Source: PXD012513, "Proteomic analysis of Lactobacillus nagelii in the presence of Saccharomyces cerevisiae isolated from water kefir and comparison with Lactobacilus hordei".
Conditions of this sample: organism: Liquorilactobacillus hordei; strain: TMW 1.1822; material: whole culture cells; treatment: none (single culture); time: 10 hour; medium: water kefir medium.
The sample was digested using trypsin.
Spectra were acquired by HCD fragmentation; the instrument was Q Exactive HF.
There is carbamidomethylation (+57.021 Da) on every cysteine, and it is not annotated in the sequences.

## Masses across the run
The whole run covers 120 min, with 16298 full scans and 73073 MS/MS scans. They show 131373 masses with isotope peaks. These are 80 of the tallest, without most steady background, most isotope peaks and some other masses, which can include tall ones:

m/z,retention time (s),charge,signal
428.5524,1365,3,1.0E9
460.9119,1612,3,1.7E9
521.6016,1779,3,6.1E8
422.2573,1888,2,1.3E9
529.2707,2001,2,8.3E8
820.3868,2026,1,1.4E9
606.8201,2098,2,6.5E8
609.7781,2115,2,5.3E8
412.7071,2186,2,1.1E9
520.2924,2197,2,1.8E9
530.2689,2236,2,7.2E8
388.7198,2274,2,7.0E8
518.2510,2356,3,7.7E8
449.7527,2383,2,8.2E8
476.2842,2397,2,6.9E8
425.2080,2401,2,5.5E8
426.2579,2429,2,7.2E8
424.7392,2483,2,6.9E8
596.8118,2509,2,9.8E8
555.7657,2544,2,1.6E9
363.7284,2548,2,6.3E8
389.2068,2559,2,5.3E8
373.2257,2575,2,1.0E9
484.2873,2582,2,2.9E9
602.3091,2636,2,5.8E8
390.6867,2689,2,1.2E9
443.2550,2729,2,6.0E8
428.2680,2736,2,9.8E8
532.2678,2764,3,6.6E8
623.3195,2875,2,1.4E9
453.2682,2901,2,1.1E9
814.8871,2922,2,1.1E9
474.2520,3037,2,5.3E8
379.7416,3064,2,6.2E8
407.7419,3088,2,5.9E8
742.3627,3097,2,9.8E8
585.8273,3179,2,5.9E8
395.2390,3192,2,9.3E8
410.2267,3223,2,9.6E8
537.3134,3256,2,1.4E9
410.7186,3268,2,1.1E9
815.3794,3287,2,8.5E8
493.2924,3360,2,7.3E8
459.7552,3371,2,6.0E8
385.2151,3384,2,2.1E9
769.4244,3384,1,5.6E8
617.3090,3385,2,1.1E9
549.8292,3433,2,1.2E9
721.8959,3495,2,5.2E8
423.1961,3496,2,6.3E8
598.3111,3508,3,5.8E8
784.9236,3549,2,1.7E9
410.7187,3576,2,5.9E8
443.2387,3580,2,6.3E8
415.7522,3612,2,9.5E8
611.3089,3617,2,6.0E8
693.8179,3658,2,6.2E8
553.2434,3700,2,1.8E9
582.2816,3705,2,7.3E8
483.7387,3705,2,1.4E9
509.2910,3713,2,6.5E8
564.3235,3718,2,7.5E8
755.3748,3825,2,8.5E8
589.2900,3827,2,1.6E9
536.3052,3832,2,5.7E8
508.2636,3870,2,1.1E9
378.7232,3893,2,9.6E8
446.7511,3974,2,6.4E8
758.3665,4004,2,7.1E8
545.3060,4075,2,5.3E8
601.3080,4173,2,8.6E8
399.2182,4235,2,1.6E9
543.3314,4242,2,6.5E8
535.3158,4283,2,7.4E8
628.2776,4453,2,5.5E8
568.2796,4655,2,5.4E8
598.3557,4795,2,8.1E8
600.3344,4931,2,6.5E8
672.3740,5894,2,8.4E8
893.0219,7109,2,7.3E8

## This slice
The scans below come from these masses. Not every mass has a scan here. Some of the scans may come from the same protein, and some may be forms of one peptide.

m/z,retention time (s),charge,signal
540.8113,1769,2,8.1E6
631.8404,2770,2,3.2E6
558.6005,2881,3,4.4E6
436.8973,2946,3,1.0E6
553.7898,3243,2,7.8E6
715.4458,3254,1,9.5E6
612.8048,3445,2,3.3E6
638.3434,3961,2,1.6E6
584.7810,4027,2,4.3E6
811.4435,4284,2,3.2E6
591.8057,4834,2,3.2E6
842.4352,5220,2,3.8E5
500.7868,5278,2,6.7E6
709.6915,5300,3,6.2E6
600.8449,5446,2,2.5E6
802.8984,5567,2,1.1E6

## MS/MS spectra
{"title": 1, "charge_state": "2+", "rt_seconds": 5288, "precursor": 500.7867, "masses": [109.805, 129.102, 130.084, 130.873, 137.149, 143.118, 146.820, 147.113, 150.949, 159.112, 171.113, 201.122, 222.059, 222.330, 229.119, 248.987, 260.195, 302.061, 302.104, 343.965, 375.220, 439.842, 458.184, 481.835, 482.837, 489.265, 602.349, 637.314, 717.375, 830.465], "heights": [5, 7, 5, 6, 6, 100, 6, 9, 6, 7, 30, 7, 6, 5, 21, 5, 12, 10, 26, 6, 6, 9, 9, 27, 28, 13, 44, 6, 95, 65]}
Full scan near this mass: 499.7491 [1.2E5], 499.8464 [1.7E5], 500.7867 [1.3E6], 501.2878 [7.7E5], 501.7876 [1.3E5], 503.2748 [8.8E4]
Match: GLIDLNDLK
Confidence: very high, 99%
Runners-up: n/a
From: Cysteine desulfurase NifS (BSQ49_07415, A0A3S6QPV1, Liquorilactobacillus hordei)
What each peak is: {"y_1-H2O+": 129.102, "y_1-NH3+": 130.084, "a_2+": 143.118, "y_1+": 147.113, "b_2+": 171.113, "internal ID-CO": 201.122, "internal ID": 229.119, "y_2+": 260.195, "y_3+": 375.220, "internal DLND": 458.184, "y_4+": 489.265, "y_5+": 602.349, "y_6+": 717.375, "y_7+": 830.465}

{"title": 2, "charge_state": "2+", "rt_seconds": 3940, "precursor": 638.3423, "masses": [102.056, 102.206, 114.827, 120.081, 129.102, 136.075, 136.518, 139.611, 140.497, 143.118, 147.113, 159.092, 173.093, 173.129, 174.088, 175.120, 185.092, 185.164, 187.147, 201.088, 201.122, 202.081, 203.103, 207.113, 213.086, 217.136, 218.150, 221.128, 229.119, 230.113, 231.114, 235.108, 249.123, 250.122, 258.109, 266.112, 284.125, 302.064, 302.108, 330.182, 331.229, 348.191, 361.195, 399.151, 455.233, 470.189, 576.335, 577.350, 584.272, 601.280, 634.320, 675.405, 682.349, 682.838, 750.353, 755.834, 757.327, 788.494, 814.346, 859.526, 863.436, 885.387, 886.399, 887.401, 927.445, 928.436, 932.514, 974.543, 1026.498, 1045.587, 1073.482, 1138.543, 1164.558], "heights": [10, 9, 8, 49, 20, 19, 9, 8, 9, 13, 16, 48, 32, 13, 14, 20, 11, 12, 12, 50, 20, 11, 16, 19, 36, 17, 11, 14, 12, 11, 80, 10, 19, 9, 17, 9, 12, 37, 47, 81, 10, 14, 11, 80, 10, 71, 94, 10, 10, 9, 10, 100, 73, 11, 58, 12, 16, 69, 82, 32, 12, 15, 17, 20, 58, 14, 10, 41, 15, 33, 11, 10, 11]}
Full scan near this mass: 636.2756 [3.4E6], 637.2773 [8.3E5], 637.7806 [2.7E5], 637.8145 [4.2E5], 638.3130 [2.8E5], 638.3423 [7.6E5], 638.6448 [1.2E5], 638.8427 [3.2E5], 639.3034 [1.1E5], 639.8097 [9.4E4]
Match: unknown

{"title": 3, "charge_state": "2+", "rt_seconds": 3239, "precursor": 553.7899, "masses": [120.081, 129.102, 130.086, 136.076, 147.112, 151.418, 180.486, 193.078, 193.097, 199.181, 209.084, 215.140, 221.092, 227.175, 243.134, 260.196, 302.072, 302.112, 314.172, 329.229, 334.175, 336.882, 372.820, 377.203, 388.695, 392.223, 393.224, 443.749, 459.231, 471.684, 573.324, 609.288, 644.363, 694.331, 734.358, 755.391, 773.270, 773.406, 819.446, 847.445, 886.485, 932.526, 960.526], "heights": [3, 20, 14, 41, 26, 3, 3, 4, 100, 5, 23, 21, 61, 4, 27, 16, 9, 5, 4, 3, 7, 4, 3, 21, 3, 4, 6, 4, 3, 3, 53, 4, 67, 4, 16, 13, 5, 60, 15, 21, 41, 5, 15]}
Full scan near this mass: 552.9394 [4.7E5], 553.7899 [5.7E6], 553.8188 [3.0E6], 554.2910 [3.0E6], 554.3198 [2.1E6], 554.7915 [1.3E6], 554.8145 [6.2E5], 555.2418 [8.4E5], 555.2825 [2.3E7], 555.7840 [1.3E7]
Match: GYLEAPVTEK
Confidence: very high, 99%
Runners-up: n/a
From: MerR family transcriptional regulator (BSQ49_11675, A0A3Q8CAK5, Liquorilactobacillus hordei)
What each peak is: {"y_1-H2O+": 129.102, "y_1-NH3+": 130.086, "imm Y": 136.076, "y_1+": 147.112, "a_2+": 193.097, "internal LE-CO": 215.140, "b_2+": 221.092, "internal LE": 243.134, "y_6-NH3++": 314.172, "b_3+": 334.175, "y_3+": 377.203, "y_8++": 443.749, "y_5+": 573.324, "y_6+": 644.363, "y_7-H2O+": 755.391, "y_7+": 773.406, "y_8+": 886.485}

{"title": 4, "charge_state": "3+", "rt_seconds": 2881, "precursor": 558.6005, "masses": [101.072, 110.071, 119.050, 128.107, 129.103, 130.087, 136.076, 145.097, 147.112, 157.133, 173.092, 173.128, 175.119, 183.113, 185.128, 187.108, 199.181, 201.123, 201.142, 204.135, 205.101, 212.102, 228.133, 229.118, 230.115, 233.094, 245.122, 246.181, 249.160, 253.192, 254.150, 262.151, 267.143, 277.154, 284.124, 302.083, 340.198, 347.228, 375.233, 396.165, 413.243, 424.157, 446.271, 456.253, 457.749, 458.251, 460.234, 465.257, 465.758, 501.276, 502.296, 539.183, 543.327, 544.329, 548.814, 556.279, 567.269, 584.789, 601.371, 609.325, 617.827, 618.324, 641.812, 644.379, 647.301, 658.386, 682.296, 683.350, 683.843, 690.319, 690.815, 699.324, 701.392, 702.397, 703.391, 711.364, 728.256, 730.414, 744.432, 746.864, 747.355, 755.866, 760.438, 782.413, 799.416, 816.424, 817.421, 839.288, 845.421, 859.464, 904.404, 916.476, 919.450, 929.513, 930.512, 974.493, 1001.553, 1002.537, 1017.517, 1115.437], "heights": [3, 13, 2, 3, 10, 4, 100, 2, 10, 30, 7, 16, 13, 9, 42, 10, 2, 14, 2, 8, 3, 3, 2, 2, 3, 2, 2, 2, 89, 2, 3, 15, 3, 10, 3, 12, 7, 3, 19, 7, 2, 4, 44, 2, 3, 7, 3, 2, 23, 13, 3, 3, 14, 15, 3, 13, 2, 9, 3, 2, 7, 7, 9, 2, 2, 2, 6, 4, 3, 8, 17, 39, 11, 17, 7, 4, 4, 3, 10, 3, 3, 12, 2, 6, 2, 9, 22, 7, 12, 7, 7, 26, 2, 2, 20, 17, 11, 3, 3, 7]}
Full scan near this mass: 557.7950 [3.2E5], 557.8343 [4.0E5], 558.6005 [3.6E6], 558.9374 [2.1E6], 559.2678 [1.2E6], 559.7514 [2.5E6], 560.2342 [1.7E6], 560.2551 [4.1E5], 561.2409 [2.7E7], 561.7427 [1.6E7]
Match: YIDNGHDDGQLAISR
Confidence: very high, 99%
Runners-up: n/a
From: Oxidoreductase (BSQ49_09180, A0A3Q8CA37, Liquorilactobacillus hordei)
What each peak is: {"imm Q": 101.072, "imm H": 110.071, "imm Y": 136.076, "internal LA-CO": 157.133, "internal IS-CO": 173.128, "y_1+": 175.119, "internal IS-H2O": 183.113, "internal LA": 185.128, "internal IS": 201.123, "internal ID": 229.118, "y_2-NH3+": 245.122, "a_2+": 249.160, "y_2+": 262.151, "b_2+": 277.154, "y_3+": 375.233, "internal DNGH": 424.157, "y_4+": 446.271, "y_10++": 556.279, "y_11++": 584.789, "y_12++": 641.812, "b_6-H2O+": 682.296, "y_13-H2O++": 690.319, "y_13-NH3++": 690.815, "y_13++": 699.324, "y_7+": 744.432, "y_14-H2O++": 746.864, "y_14-NH3++": 747.355, "y_14++": 755.866, "y_8+": 859.464, "y_9+": 974.493, "b_10+": 1115.437}

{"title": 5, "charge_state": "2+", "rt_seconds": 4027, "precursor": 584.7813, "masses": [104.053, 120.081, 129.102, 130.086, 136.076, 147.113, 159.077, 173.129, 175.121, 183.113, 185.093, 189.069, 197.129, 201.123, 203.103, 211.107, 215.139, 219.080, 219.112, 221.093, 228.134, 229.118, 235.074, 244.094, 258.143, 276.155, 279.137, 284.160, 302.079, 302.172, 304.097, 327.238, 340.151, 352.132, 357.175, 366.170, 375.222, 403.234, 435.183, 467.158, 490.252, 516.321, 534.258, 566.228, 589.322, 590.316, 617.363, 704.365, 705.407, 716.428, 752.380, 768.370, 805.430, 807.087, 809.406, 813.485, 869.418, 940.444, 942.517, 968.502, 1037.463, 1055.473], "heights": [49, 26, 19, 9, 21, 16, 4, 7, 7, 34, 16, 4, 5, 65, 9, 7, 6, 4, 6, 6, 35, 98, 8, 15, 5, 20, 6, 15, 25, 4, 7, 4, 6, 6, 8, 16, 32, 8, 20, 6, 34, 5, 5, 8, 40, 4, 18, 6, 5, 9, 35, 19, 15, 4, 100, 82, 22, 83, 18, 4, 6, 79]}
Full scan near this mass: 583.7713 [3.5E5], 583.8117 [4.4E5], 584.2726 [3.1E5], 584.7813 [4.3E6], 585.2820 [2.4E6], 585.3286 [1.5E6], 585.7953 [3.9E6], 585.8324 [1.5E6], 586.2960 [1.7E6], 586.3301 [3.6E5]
Match: IDMGYVDVEK
Confidence: very high, 99%
Runners-up: n/a
From: MerR family transcriptional regulator (BSQ49_11675, A0A3Q8CAK5, Liquorilactobacillus hordei)
What each peak is: {"imm M": 104.053, "y_1-H2O+": 129.102, "y_1-NH3+": 130.086, "imm Y": 136.076, "y_1+": 147.113, "internal MG": 189.069, "a_2+": 201.123, "b_2-H2O+": 211.107, "internal GY": 221.093, "b_2+": 229.118, "y_2-H2O+": 258.143, "y_2+": 276.155, "internal DMG": 304.097, "internal MGY": 352.132, "y_3+": 375.222, "internal DMGY": 467.158, "y_4+": 490.252, "y_5+": 589.322, "y_6+": 752.380, "y_7+": 809.406, "y_8+": 940.444, "y_9-H2O+": 1037.463, "y_9+": 1055.473}

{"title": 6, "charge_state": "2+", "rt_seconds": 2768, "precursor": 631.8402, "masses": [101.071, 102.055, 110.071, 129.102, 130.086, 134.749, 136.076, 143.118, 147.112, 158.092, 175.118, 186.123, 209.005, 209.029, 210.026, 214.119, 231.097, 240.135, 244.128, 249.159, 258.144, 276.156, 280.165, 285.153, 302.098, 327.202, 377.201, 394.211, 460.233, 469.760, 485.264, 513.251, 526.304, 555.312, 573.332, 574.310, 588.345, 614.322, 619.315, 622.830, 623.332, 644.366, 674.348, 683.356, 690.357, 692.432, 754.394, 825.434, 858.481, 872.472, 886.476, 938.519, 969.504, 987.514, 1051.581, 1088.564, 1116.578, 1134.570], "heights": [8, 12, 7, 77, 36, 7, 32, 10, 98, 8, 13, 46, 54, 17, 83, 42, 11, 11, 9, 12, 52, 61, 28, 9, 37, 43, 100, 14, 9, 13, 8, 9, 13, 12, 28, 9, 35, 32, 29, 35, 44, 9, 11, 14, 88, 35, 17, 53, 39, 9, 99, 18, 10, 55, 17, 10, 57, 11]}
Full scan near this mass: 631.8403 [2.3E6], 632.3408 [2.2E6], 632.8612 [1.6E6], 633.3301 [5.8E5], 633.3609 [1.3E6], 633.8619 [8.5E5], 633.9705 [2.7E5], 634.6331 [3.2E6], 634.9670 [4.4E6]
Relative to scan 3, this peptide measures about 156.10 Da heavier. The peaks in common include scan 3's y_1+, y_3+, y_5+ and y_6+.
Match: RGYLEAPVTEK
Confidence: very high, 99%
Runners-up: n/a
From: MerR family transcriptional regulator (BSQ49_11675, A0A3Q8CAK5, Liquorilactobacillus hordei)
What each peak is: {"imm E": 102.055, "y_1-H2O+": 129.102, "y_1-NH3+": 130.086, "imm Y": 136.076, "y_1+": 147.112, "internal TE": 231.097, "y_2-H2O+": 258.144, "y_2+": 276.156, "y_3+": 377.201, "b_7++": 394.211, "b_9-H2O++": 485.264, "y_5-H2O+": 555.312, "y_5+": 573.332, "b_5+": 619.315, "precursor-H2O++": 622.830, "precursor-NH3++": 623.332, "y_6+": 644.366, "b_6+": 690.357, "a_8+": 858.481, "b_8+": 886.476, "b_9-H2O+": 969.504, "b_9+": 987.514, "y_10-H2O+": 1088.564, "b_10+": 1116.578}

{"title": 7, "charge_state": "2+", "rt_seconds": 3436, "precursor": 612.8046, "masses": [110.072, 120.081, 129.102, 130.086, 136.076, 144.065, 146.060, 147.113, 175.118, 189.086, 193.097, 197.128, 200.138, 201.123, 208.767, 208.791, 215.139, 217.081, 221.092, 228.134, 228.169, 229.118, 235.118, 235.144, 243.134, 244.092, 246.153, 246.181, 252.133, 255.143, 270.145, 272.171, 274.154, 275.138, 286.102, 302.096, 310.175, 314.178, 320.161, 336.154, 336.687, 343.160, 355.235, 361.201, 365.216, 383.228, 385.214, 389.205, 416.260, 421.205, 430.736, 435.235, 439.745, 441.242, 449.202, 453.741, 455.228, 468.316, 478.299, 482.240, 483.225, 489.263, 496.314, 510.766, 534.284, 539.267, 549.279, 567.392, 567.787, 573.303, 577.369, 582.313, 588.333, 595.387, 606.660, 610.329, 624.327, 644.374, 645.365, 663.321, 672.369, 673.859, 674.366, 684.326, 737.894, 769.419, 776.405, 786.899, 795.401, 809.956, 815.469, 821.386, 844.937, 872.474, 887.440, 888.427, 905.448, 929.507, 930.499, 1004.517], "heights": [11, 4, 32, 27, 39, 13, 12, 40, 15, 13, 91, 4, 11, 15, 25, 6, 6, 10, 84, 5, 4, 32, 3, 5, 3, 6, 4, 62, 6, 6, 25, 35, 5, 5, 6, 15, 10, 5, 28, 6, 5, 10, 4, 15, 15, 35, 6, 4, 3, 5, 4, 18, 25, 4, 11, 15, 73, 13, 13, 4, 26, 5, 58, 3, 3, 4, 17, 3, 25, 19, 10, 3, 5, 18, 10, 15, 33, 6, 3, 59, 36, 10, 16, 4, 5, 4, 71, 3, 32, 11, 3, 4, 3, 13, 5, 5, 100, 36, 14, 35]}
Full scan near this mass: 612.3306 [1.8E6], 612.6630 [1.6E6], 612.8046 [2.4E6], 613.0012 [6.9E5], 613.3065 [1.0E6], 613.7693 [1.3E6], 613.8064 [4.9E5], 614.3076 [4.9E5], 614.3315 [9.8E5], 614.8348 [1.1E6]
Match: GYVEINNYPR
Confidence: very high, 99%
Runners-up: n/a
From: Oxidoreductase (BSQ49_09180, A0A3Q8CA37, Liquorilactobacillus hordei)
What each peak is: {"imm Y": 136.076, "y_1+": 175.118, "a_2+": 193.097, "b_2+": 221.092, "y_2-NH3+": 255.143, "y_2+": 272.171, "b_3+": 320.161, "a_4+": 421.205, "y_3+": 435.235, "b_4+": 449.202, "y_4+": 549.279, "y_5+": 663.321, "y_6+": 776.405, "y_7-H2O+": 887.440, "y_7-NH3+": 888.427, "y_7+": 905.448, "y_8+": 1004.517}
Probably mixed in: DTSLRVPHGGGGIVQDVK/3 at m/z 612.33, with y_1+ 147.113, b_2+ 217.081, y_2+ 246.181, y_4+ 489.263, b_5+ 573.303, y_5+ 588.333, b_6+ 672.369, b_7+ 769.419, y_10+ 929.507

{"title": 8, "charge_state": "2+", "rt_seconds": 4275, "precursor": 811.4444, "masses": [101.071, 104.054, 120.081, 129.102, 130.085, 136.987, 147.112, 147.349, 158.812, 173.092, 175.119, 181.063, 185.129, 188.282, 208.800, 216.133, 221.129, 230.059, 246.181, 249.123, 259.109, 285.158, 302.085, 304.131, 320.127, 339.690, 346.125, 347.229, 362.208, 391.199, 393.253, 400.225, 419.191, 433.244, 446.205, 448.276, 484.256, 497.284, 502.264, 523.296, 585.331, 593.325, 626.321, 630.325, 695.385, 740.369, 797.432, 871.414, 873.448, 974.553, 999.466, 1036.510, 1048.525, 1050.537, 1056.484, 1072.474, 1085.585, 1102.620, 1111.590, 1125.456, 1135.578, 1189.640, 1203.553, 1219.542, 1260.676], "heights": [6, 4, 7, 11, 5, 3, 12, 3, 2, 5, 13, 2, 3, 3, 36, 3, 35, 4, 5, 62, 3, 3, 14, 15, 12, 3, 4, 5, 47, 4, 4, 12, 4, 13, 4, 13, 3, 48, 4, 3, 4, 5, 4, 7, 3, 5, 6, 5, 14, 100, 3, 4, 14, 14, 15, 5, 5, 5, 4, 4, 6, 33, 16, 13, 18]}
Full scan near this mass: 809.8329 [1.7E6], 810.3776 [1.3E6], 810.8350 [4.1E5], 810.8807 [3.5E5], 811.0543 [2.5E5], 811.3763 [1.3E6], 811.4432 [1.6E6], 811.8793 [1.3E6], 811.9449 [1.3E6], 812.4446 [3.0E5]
Match: TFLASQPNTTLTTVK
Confidence: very high, 99%
Runners-up: n/a
From: Oxidoreductase (BSQ49_09180, A0A3Q8CA37, Liquorilactobacillus hordei)
What each peak is: {"imm Q": 101.071, "imm F": 120.081, "y_1-H2O+": 129.102, "y_1-NH3+": 130.085, "y_1+": 147.112, "internal LA": 185.129, "a_2+": 221.129, "y_2+": 246.181, "b_2+": 249.123, "y_3+": 347.229, "b_3+": 362.208, "b_4+": 433.244, "y_4+": 448.276, "b_5-H2O+": 502.264, "b_6-H2O+": 630.325, "y_9+": 974.553, "y_10-NH3+": 1085.585, "y_10+": 1102.620, "y_11+": 1189.640, "y_12+": 1260.676}
Probably mixed in: TAM[+15.9949]VFGQMNEPPGAR/2 at m/z 811.38, with b_2+ 173.092, y_1+ 175.119, b_3+ 320.127, y_5+ 497.284, y_6+ 626.321, y_7+ 740.369, y_8+ 871.414, y_9+ 999.466, y_10+ 1056.484, y_11+ 1203.553

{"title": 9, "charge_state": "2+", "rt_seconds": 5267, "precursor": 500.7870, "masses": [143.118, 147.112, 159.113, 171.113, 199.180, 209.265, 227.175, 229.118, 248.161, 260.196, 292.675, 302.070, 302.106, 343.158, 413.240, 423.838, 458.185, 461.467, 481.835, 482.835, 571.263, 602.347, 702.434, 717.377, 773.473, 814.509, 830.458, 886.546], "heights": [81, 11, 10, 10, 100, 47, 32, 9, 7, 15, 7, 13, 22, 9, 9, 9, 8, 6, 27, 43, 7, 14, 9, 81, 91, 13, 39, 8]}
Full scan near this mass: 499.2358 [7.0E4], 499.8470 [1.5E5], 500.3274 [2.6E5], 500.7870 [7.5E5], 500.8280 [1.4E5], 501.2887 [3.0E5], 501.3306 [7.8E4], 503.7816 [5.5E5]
Same precursor as scan 1 and at about the same time. Shared peaks include that scan's b_2+, y_1+, y_2+, y_5+, y_6+ and y_7+.
Match: GLIDLNDLK
Confidence: very high, 99%
Runners-up: n/a
From: Cysteine desulfurase NifS (BSQ49_07415, A0A3S6QPV1, Liquorilactobacillus hordei)
What each peak is: {"a_2+": 143.118, "y_1+": 147.112, "b_2+": 171.113, "y_2+": 260.196, "y_5-H2O++": 292.675, "internal DLN": 343.158, "internal DLND": 458.185, "y_5+": 602.347, "y_6+": 717.377, "y_7+": 830.458}

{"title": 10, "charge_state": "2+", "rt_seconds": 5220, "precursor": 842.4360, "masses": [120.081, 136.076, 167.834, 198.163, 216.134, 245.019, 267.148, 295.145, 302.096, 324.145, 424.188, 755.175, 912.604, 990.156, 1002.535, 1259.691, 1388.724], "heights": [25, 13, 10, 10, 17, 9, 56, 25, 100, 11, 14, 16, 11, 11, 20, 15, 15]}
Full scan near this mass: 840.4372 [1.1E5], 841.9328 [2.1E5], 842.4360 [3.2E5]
Match: FFETGVDEQSGIILK selected as M+1
Confidence: low, 60%
Runners-up: something else - low, 40%
From: Oxidoreductase (BSQ49_09180, A0A3Q8CA37, Liquorilactobacillus hordei), if the peptide is right
What each peak is: {"imm F": 120.081, "a_2+": 267.148, "b_2+": 295.145, "b_3+": 424.188, "y_9+": 1002.535, "y_12+": 1259.691, "y_13+": 1388.724}

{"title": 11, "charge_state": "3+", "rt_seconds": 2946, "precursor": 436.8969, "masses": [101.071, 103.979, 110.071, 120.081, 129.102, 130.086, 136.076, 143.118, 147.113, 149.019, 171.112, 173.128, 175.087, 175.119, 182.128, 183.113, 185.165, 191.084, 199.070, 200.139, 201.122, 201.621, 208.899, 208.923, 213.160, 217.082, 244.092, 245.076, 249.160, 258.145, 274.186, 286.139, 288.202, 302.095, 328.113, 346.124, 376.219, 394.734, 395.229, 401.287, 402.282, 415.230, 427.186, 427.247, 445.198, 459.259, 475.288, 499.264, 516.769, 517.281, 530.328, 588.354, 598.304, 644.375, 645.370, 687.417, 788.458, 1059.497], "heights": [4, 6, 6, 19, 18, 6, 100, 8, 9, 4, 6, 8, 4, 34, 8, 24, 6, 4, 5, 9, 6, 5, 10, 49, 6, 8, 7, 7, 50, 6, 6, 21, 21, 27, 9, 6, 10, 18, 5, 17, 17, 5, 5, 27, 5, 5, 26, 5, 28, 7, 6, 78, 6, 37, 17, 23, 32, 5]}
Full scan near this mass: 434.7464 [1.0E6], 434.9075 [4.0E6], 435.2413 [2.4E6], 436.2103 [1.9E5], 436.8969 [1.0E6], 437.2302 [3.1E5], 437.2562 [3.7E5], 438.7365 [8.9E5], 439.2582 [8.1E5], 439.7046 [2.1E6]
Match: no peptide assigned

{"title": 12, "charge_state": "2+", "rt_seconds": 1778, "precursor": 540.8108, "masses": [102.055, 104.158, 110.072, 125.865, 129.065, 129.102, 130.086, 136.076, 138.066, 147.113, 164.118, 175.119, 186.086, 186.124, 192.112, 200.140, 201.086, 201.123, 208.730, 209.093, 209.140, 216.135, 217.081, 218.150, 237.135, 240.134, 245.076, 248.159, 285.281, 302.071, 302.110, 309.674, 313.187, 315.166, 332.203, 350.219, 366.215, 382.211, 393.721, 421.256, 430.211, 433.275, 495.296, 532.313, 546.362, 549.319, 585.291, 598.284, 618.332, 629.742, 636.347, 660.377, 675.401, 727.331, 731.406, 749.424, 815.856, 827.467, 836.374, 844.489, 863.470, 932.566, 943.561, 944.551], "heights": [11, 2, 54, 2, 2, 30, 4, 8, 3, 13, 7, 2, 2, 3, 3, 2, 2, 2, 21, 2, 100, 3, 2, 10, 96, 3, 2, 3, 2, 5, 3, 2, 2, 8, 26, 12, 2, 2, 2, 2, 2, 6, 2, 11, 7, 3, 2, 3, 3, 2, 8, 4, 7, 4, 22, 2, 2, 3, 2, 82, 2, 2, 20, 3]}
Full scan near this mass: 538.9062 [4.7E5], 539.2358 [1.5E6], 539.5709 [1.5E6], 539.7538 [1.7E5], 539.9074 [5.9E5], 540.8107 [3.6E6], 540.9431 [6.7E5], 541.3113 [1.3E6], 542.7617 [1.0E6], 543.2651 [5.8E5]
Match: HVIAQSINAK
Confidence: very high, 99%
Runners-up: n/a
From: Cysteine desulfurase NifS (BSQ49_07415, A0A3S6QPV1, Liquorilactobacillus hordei)
What each peak is: {"imm H": 110.072, "y_1-H2O+": 129.102, "y_1-NH3+": 130.086, "y_1+": 147.113, "internal NA": 186.086, "y_2-H2O+": 200.140, "y_2-NH3+": 201.123, "a_2+": 209.140, "y_2+": 218.150, "b_2+": 237.135, "b_6-H2O++": 309.674, "internal IAQ": 313.187, "y_3-NH3+": 315.166, "b_3+": 350.219, "b_7-H2O++": 366.215, "b_4+": 421.256, "y_5+": 532.313, "b_5+": 549.319, "b_6-H2O+": 618.332, "b_6+": 636.347, "y_7+": 731.406, "b_7+": 749.424, "y_8-NH3+": 827.467, "y_8+": 844.489, "b_8+": 863.470, "y_9+": 943.561}

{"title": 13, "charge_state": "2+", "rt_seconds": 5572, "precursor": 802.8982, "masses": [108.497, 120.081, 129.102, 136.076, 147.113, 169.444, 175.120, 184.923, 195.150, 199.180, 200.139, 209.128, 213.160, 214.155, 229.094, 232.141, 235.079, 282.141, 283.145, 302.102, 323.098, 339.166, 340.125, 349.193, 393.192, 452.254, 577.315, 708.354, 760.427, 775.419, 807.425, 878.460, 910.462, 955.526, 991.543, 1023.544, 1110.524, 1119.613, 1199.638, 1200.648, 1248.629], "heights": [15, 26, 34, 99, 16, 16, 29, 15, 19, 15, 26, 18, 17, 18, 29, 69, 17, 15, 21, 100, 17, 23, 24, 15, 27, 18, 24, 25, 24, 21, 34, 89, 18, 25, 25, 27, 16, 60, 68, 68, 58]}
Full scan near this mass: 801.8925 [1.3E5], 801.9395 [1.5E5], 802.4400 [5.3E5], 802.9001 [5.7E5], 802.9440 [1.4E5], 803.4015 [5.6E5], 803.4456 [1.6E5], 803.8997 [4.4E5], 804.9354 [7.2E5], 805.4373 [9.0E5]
Match: NNQEQLAVMALSMR
Confidence: very high, 99%
Runners-up: n/a
From: Oxidoreductase (BSQ49_09180, A0A3Q8CA37, Liquorilactobacillus hordei)
What each peak is: {"y_1+": 175.120, "b_2+": 229.094, "b_3-NH3+": 340.125, "y_3+": 393.192, "y_5+": 577.315, "y_6+": 708.354, "y_7+": 807.425, "y_8+": 878.460, "y_9+": 991.543, "y_10+": 1119.613}

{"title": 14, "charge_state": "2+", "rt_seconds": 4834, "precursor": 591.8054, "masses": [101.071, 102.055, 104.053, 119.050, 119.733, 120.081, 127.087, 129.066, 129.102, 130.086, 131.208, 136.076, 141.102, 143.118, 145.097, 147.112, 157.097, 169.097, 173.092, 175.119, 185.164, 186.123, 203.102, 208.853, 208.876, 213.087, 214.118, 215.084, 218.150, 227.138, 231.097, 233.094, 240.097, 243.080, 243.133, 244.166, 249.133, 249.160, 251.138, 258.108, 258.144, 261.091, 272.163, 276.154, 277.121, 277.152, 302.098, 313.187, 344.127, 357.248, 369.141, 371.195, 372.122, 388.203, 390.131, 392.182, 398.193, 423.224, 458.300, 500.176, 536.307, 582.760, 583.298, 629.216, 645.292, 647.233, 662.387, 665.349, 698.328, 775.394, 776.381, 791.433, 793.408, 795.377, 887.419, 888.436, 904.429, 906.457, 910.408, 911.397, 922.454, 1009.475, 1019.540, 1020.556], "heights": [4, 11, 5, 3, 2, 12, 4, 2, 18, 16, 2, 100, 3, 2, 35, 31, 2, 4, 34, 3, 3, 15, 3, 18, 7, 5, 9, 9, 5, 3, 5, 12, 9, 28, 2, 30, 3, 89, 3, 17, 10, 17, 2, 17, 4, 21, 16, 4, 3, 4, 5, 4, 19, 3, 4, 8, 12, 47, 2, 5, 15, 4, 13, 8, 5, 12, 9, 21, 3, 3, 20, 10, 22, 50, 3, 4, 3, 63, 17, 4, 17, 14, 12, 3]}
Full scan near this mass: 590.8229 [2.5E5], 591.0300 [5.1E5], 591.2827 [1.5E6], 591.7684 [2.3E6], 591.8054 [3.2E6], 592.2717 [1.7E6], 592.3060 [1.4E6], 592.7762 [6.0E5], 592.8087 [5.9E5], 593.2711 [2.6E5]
Match: YLDEGFTLPK
Confidence: very high, 99%
Runners-up: n/a
From: MerR family transcriptional regulator (BSQ49_11675, A0A3Q8CAK5, Liquorilactobacillus hordei)
What each peak is: {"imm E": 102.055, "imm F": 120.081, "y_1-H2O+": 129.102, "y_1-NH3+": 130.086, "imm Y": 136.076, "y_1+": 147.112, "y_2-NH3+": 227.138, "y_2+": 244.166, "a_2+": 249.160, "b_2+": 277.152, "internal DEG": 302.098, "y_3+": 357.248, "b_3+": 392.182, "y_4+": 458.300, "precursor-NH3++": 583.298, "y_6+": 662.387, "y_7+": 791.433, "y_8-H2O+": 888.436, "y_8+": 906.457, "y_9+": 1019.540}

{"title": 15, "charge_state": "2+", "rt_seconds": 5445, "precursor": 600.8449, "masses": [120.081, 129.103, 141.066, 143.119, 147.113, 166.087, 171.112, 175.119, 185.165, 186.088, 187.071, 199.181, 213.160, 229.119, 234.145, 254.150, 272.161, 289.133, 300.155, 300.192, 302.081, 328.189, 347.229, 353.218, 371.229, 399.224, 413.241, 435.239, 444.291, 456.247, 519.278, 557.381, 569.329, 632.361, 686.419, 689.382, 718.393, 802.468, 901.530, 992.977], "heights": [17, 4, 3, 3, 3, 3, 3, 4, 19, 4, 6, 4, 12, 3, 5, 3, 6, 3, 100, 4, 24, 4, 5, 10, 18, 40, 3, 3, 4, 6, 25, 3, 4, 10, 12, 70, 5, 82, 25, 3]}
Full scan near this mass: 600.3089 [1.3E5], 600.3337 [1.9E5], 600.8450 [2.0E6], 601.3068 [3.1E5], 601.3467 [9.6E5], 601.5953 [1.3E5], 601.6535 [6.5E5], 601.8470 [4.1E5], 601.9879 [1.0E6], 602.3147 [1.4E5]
Match: ADLVIGIGDLSK
Confidence: very high, 99%
Runners-up: n/a
From: MerR family transcriptional regulator (BSQ49_11675, A0A3Q8CAK5, Liquorilactobacillus hordei)
What each peak is: {"y_1-H2O+": 129.103, "internal IG-CO": 143.119, "y_1+": 147.113, "internal IG": 171.112, "internal LV-CO": 185.165, "b_2+": 187.071, "internal LV": 213.160, "internal DL": 229.119, "y_2+": 234.145, "a_3+": 272.161, "b_3+": 300.155, "internal DLV": 328.189, "y_3+": 347.229, "a_4+": 371.229, "b_4+": 399.224, "y_5+": 519.278, "b_6+": 569.329, "y_6+": 632.361, "y_7+": 689.382, "y_8+": 802.468, "y_9+": 901.530}

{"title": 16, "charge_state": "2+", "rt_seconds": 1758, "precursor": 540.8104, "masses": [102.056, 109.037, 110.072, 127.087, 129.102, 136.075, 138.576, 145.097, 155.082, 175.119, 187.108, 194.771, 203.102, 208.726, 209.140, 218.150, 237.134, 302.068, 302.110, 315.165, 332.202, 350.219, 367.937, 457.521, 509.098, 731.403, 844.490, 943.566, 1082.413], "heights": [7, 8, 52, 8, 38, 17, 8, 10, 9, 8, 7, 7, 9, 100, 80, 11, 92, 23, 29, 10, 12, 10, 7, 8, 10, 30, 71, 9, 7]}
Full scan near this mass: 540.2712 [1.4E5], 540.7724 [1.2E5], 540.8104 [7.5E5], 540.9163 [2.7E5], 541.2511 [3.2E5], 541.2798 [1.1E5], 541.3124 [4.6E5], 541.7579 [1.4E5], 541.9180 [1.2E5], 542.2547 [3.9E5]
The same precursor as scan 12 and at about the same time. Shared peaks include scan 12's b_2+, b_3+, y_2+, y_7+, y_8+ and y_9+.
Match: HVIAQSINAK
Confidence: high, 90%
Runners-up: n/a
From: Cysteine desulfurase NifS (BSQ49_07415, A0A3S6QPV1, Liquorilactobacillus hordei)
What each peak is: {"imm H": 110.072, "y_1-H2O+": 129.102, "a_2+": 209.140, "y_2+": 218.150, "b_2+": 237.134, "y_3-NH3+": 315.165, "b_3+": 350.219, "y_7+": 731.403, "y_8+": 844.490, "y_9+": 943.566}

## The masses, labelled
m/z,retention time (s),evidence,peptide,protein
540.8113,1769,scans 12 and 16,HVIAQSINAK,Cysteine desulfurase NifS (A0A3S6QPV1)
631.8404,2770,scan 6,RGYLEAPVTEK,MerR family transcriptional regulator (A0A3Q8CAK5)
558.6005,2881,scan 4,YIDNGHDDGQLAISR,Oxidoreductase (A0A3Q8CA37)
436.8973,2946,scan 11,unknown,-
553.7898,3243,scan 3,GYLEAPVTEK,MerR family transcriptional regulator (A0A3Q8CAK5)
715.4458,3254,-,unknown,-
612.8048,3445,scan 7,GYVEINNYPR,Oxidoreductase (A0A3Q8CA37)
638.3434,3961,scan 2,unknown,-
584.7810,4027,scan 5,IDMGYVDVEK,MerR family transcriptional regulator (A0A3Q8CAK5)
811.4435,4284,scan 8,TFLASQPNTTLTTVK,Oxidoreductase (A0A3Q8CA37)
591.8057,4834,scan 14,YLDEGFTLPK,MerR family transcriptional regulator (A0A3Q8CAK5)
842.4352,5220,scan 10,FFETGVDEQSGIILK selected as M+1 (uncertain),"Oxidoreductase (A0A3Q8CA37), if the peptide is right"
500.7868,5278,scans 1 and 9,GLIDLNDLK,Cysteine desulfurase NifS (A0A3S6QPV1)
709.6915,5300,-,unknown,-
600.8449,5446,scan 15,ADLVIGIGDLSK,MerR family transcriptional regulator (A0A3Q8CAK5)
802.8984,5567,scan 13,NNQEQLAVMALSMR,Oxidoreductase (A0A3Q8CA37)

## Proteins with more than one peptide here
- Scans 1, 9, 12 and 16: 2 peptides of Cysteine desulfurase NifS (BSQ49_07415, A0A3S6QPV1, Liquorilactobacillus hordei). These scans cover residues 52-61 and 127-135 of its 384 residues.
- Scans 3, 5, 6, 14 and 15: 5 peptides of MerR family transcriptional regulator (BSQ49_11675, A0A3Q8CAK5, Liquorilactobacillus hordei). These scans cover residues 16-27, 42-52, 72-81 and 119-128 of its 148 residues.
- Scans 4, 7, 8 and 13: 4 peptides of Oxidoreductase (BSQ49_09180, A0A3Q8CA37, Liquorilactobacillus hordei). These scans cover residues 187-201, 217-230, 244-253 and 292-306 of its 326 residues. Scan 10 may belong here too.